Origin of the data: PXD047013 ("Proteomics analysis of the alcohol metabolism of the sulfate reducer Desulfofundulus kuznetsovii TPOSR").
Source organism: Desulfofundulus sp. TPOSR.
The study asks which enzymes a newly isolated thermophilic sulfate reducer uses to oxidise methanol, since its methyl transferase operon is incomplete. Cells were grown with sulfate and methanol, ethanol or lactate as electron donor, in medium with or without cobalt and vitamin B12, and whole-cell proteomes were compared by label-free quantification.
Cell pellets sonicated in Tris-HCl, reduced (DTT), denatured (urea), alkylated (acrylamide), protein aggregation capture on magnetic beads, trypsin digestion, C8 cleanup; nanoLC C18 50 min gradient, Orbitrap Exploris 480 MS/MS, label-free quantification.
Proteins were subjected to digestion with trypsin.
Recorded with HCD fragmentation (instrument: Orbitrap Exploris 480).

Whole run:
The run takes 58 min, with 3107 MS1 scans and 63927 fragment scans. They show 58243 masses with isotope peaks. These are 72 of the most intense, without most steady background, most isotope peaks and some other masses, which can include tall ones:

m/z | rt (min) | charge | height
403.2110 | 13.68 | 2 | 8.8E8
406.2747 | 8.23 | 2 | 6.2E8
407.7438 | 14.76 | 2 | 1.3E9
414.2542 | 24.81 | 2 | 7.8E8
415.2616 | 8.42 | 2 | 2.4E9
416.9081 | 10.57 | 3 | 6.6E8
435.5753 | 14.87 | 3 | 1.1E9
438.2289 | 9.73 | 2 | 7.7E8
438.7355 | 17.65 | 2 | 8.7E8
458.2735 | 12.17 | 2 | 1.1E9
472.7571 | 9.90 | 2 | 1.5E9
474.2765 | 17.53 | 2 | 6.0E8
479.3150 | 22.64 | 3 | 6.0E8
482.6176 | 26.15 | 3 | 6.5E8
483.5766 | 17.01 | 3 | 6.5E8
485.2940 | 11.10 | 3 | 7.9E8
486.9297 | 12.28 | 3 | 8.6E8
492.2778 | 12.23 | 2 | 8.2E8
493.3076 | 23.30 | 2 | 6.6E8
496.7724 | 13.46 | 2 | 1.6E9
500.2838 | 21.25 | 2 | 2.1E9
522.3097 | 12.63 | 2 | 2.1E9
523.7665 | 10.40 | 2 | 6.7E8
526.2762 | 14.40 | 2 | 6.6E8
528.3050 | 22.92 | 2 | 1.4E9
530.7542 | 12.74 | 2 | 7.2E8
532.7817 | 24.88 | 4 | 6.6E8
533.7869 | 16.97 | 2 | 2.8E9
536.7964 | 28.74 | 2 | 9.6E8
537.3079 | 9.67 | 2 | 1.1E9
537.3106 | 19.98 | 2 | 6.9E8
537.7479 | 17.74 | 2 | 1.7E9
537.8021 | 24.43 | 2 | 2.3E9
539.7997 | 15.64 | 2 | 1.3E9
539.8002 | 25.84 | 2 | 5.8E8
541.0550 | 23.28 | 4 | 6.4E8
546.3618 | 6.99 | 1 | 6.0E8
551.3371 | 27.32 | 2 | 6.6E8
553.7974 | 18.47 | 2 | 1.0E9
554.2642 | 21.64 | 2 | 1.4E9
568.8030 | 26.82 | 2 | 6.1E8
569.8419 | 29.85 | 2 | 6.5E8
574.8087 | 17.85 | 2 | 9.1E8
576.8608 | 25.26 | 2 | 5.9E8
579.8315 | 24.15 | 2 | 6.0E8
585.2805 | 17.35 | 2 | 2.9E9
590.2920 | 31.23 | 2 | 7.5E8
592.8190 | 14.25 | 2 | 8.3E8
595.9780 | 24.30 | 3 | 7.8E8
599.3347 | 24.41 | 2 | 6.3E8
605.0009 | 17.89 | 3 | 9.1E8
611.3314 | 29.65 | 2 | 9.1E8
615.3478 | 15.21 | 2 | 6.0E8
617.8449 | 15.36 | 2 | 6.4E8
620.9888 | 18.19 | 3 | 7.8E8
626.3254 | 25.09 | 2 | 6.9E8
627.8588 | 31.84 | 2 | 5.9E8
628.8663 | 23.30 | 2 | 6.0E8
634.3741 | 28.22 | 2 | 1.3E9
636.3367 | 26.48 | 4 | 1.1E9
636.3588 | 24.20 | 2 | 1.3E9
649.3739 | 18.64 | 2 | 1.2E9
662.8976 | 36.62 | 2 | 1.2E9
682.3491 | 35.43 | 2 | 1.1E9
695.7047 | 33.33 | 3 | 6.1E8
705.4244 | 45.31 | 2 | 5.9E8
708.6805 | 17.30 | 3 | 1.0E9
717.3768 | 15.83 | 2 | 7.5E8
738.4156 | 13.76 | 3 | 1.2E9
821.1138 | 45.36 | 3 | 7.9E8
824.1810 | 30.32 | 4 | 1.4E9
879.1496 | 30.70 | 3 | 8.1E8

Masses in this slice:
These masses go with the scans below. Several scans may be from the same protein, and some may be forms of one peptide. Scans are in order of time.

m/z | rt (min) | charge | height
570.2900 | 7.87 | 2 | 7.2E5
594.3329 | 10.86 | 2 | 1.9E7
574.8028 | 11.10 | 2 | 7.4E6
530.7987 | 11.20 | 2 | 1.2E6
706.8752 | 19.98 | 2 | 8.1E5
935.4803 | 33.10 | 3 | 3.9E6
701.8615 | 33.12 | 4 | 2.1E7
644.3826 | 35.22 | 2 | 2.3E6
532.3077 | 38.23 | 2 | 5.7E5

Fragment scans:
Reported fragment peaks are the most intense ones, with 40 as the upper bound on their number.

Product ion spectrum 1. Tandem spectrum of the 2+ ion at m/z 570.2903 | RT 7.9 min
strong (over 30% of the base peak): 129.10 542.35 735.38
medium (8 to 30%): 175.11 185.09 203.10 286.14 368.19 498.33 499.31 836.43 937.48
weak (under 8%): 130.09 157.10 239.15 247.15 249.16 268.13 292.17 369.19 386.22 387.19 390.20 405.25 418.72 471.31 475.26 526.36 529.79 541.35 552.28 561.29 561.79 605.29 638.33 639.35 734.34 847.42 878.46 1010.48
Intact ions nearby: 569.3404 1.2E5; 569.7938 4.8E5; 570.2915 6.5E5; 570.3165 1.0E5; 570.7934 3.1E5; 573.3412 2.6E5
Annotated peaks: y1-H2O 129.10 | y1-NH3 130.09 | a2 175.11 | b2-H2O 185.09 | b2 203.10 | b3-H2O 286.14 | y6(2+) 368.19 | b4-H2O 387.19 | y7(2+) 418.72 | y4 475.26 | y5 638.33 | y6 735.38 | y7 836.43 | y8 937.48
Candidates, best first: {"TTTTPYGRDK": 0.99}

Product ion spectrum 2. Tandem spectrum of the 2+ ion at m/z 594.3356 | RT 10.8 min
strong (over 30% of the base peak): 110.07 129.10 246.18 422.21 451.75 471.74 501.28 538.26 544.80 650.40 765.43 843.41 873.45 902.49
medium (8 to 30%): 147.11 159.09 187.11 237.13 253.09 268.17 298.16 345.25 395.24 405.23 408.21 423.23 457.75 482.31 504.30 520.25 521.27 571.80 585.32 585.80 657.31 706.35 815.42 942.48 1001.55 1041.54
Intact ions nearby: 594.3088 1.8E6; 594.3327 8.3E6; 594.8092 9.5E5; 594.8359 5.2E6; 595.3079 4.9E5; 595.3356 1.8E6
Annotated peaks: imm(H) 110.07 | y1-H2O 129.10 | y1 147.11 | b2 187.11 | internal VH 237.13 | y2 246.18 | internal HD 253.09 | b3-H2O 268.17 | y3 345.25 | a4 395.24 | b4-H2O 405.23 | b8(2+) 422.21 | b4 423.23 | y8(2+) 451.75 | b9(2+) 471.74 | y4 482.31 | y9(2+) 501.28 | internal PAHVV 504.30 | b5-H2O 520.25 | b10(2+) 521.27 | b5 538.26 | y10(2+) 544.80 | prec-H2O(2+) 585.32 | y6 650.40 | b7 706.35 | y7 765.43 | a8 815.42 | b8 843.41 | y8 902.49 | b9 942.48 | y9 1001.55
Candidates, best first: {"VSVHDPAHVVK": 0.99}

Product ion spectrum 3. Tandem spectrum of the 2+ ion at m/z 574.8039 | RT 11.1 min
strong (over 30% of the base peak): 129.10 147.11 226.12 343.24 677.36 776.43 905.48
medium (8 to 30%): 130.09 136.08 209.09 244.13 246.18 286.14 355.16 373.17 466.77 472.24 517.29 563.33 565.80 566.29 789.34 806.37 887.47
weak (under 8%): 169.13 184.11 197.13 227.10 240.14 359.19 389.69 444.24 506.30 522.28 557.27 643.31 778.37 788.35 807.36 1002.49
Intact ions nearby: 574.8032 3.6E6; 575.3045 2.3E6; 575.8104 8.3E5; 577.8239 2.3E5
Annotated peaks: y1-H2O 129.10 | y1-NH3 130.09 | imm(Y) 136.08 | y1 147.11 | internal PV-CO 169.13 | internal PV 197.13 | b2-H2O 226.12 | b2-NH3 227.10 | b2 244.13 | y2 246.18 | y3 343.24 | b3-H2O 355.16 | b3 373.17 | b4 472.24 | y4 506.30 | y9(2+) 517.29 | y5 563.33 | prec-H2O(2+) 565.80 | prec-NH3(2+) 566.29 | b6 643.31 | y6 677.36 | y7 776.43 | b7-NH3 789.34 | b7 806.37 | y8-H2O 887.47 | y8 905.48 | b9 1002.49
Candidates, best first: {"DKEVNGYPVK": 0.99}

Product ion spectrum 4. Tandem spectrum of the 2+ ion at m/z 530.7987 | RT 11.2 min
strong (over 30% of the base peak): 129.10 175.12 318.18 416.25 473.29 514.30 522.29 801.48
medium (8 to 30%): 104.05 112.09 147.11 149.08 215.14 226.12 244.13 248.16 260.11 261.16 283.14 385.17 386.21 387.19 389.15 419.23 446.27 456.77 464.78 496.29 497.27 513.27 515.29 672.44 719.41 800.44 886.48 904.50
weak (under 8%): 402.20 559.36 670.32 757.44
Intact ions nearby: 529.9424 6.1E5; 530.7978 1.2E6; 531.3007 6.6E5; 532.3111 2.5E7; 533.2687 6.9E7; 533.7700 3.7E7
Annotated peaks: imm(M) 104.05 | y1-H2O 129.10 | y1 147.11 | b2 260.11 | b3 389.15 | y4 446.27 | y8-NH3(2+) 456.77 | prec-NH3(2+) 522.29 | y5 559.36 | y6 672.44 | y7 801.48
Candidates, best first: {"MQELINKGK": 0.98}

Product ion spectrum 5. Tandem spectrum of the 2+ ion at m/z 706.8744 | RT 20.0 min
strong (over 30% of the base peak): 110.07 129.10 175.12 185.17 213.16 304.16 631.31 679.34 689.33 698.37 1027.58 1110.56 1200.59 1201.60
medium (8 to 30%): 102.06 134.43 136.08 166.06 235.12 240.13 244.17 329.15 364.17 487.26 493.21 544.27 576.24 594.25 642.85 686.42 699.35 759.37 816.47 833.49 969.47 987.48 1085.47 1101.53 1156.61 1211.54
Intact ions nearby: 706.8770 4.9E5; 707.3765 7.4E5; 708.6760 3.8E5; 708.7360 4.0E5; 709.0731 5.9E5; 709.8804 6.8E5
Annotated peaks: y1-H2O 129.10 | a2 185.17 | b2 213.16 | internal VDN 329.15 | y5 487.26 | y6 544.27 | y7 631.31 | y8 759.37 | y10-NH3 969.47 | y11 1101.53 | y12 1200.59 | y12 13C 1201.60
Candidates, best first: {"LVVDNLQSGPDAGK": 0.90}

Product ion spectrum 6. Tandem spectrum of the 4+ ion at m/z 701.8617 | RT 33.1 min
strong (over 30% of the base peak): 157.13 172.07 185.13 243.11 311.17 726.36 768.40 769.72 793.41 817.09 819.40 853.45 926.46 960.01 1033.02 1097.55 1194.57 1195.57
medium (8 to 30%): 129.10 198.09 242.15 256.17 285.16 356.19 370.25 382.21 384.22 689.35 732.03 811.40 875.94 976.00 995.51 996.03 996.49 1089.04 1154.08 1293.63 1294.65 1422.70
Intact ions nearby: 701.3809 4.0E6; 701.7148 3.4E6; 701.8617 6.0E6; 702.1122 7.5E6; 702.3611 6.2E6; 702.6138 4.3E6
Annotated peaks: internal AL-CO 157.13 | b2 172.07 | internal AL 185.13 | b3 243.11 | internal ALA 256.17 | y12(2+) 726.36 | y18(3+) 732.03 | y19(3+) 769.72 | y20(3+) 793.41 | y21(3+) 817.09 | y13(2+) 819.40 | y14(2+) 875.94 | y15(2+) 926.46 | y16(2+) 976.00 | y17(2+) 1033.02 | y18-NH3(2+) 1089.04 | y18(2+) 1097.55 | y19(2+) 1154.08
Candidates, best first: {"GNALAALENVTLWHERDISHSSVER": 0.75}

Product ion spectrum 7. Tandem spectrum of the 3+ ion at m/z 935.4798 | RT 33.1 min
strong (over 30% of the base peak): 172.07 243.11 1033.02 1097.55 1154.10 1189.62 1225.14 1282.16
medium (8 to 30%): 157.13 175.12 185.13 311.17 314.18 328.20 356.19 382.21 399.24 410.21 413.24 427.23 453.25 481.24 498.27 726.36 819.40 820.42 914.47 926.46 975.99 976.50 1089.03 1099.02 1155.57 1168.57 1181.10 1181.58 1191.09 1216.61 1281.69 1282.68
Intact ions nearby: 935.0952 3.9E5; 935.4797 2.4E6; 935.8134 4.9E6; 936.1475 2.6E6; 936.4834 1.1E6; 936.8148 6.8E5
Annotated peaks: internal AL-CO 157.13 | b2 172.07 | y1 175.12 | internal AL 185.13 | b3 243.11 | a4 328.20 | b4 356.19 | a5 399.24 | b5-NH3 410.21 | b5 427.23 | b6-NH3 481.24 | b6 498.27 | y12(2+) 726.36 | y13(2+) 819.40 | y8 914.47 | y15(2+) 926.46 | y16(2+) 975.99 | y16(2+) 13C 976.50 | y17(2+) 1033.02 | y18-NH3(2+) 1089.03 | y18(2+) 1097.55 | y19(2+) 1154.10 | y10-NH3 1168.57 | y20-NH3(2+) 1181.10 | y20(2+) 1189.62 | y21-NH3(2+) 1216.61 | y21(2+) 1225.14
Candidates, best first: {"GNALAALENVTLWHERDISHSSVER": 0.75}

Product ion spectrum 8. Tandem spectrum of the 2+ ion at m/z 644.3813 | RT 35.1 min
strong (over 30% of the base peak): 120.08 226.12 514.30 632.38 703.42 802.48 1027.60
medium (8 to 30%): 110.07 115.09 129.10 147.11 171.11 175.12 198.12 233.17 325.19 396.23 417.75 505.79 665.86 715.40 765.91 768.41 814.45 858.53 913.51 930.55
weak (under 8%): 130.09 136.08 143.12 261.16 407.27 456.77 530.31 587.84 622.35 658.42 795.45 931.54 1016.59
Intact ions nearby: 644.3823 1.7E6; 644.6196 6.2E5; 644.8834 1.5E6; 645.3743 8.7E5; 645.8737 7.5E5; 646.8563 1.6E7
Annotated peaks: y1-H2O 129.10 | y1-NH3 130.09 | a2 143.12 | y1 147.11 | b2 171.11 | y6 658.42 | y8 858.53 | y10 1016.59
Candidates, best first: {"VATGTSLIADIVK": 0.90}

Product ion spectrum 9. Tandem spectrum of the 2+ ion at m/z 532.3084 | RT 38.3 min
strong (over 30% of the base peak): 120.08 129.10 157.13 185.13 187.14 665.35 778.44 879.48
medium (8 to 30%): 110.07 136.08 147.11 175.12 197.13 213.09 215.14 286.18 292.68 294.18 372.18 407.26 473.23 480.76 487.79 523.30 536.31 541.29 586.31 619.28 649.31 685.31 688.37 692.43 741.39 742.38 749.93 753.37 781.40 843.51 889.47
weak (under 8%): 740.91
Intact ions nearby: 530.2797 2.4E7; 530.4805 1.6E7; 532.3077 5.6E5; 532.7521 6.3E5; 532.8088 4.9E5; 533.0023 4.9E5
Annotated peaks: imm(F) 120.08 | y1-H2O 129.10 | y1 147.11 | a2 157.13 | b2 185.13 | internal LT-CO 187.14 | internal LT-H2O 197.13 | internal LT 215.14 | b3 286.18 | y2 294.18 | internal IEE 372.18 | y3 407.26 | internal TIEE 473.23 | y8-H2O(2+) 487.79 | prec-H2O(2+) 523.30 | y4 536.31 | y5 665.35 | y6 778.44 | y7 879.48
Candidates, best first: {"ALTIEEIFK": 0.99}

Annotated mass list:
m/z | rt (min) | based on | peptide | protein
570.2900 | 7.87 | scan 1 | TTTTPYGRDK | 2-oxoglutarate ferredoxin oxidoreductase subunit beta (A0A1M6I7J2)
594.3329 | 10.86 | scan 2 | VSVHDPAHVVK | 2-oxoglutarate ferredoxin oxidoreductase subunit beta (A0A1M6I7J2)
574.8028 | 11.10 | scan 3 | DKEVNGYPVK | 2-oxoglutarate ferredoxin oxidoreductase subunit beta (A0A1M6I7J2)
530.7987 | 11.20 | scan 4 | MQELINKGK | Zinc ABC transporter substrate-binding protein (A0A6N7IPC6)
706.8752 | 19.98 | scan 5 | LVVDNLQSGPDAGK | Zinc ABC transporter substrate-binding protein (A0A6N7IPC6)
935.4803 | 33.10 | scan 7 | GNALAALENVTLWHERDISHSSVER (uncertain) | -
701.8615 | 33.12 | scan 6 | GNALAALENVTLWHERDISHSSVER (uncertain) | -
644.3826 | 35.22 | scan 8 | VATGTSLIADIVK | Zinc ABC transporter substrate-binding protein (A0A6N7IPC6)
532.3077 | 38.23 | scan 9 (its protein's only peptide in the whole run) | ALTIEEIFK | DUF4351 domain-containing protein (A0A6N7IU80) (rests on one peptide)

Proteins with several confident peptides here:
- Scans 1, 2 and 3: 3 peptides of 2-oxoglutarate ferredoxin oxidoreductase subunit beta (SAMN02745219_02231, A0A1M6I7J2, Desulfofundulus thermosubterraneus). These scans cover residues 142-159 and 176-186 of its 248 residues.
- Scans 4, 5 and 8: 3 peptides of Zinc ABC transporter substrate-binding protein (GFC01_06365, A0A6N7IPC6, Desulfofundulus thermobenzoicus). These scans cover residues 33-45, 209-217 and 223-236 of its 281 residues.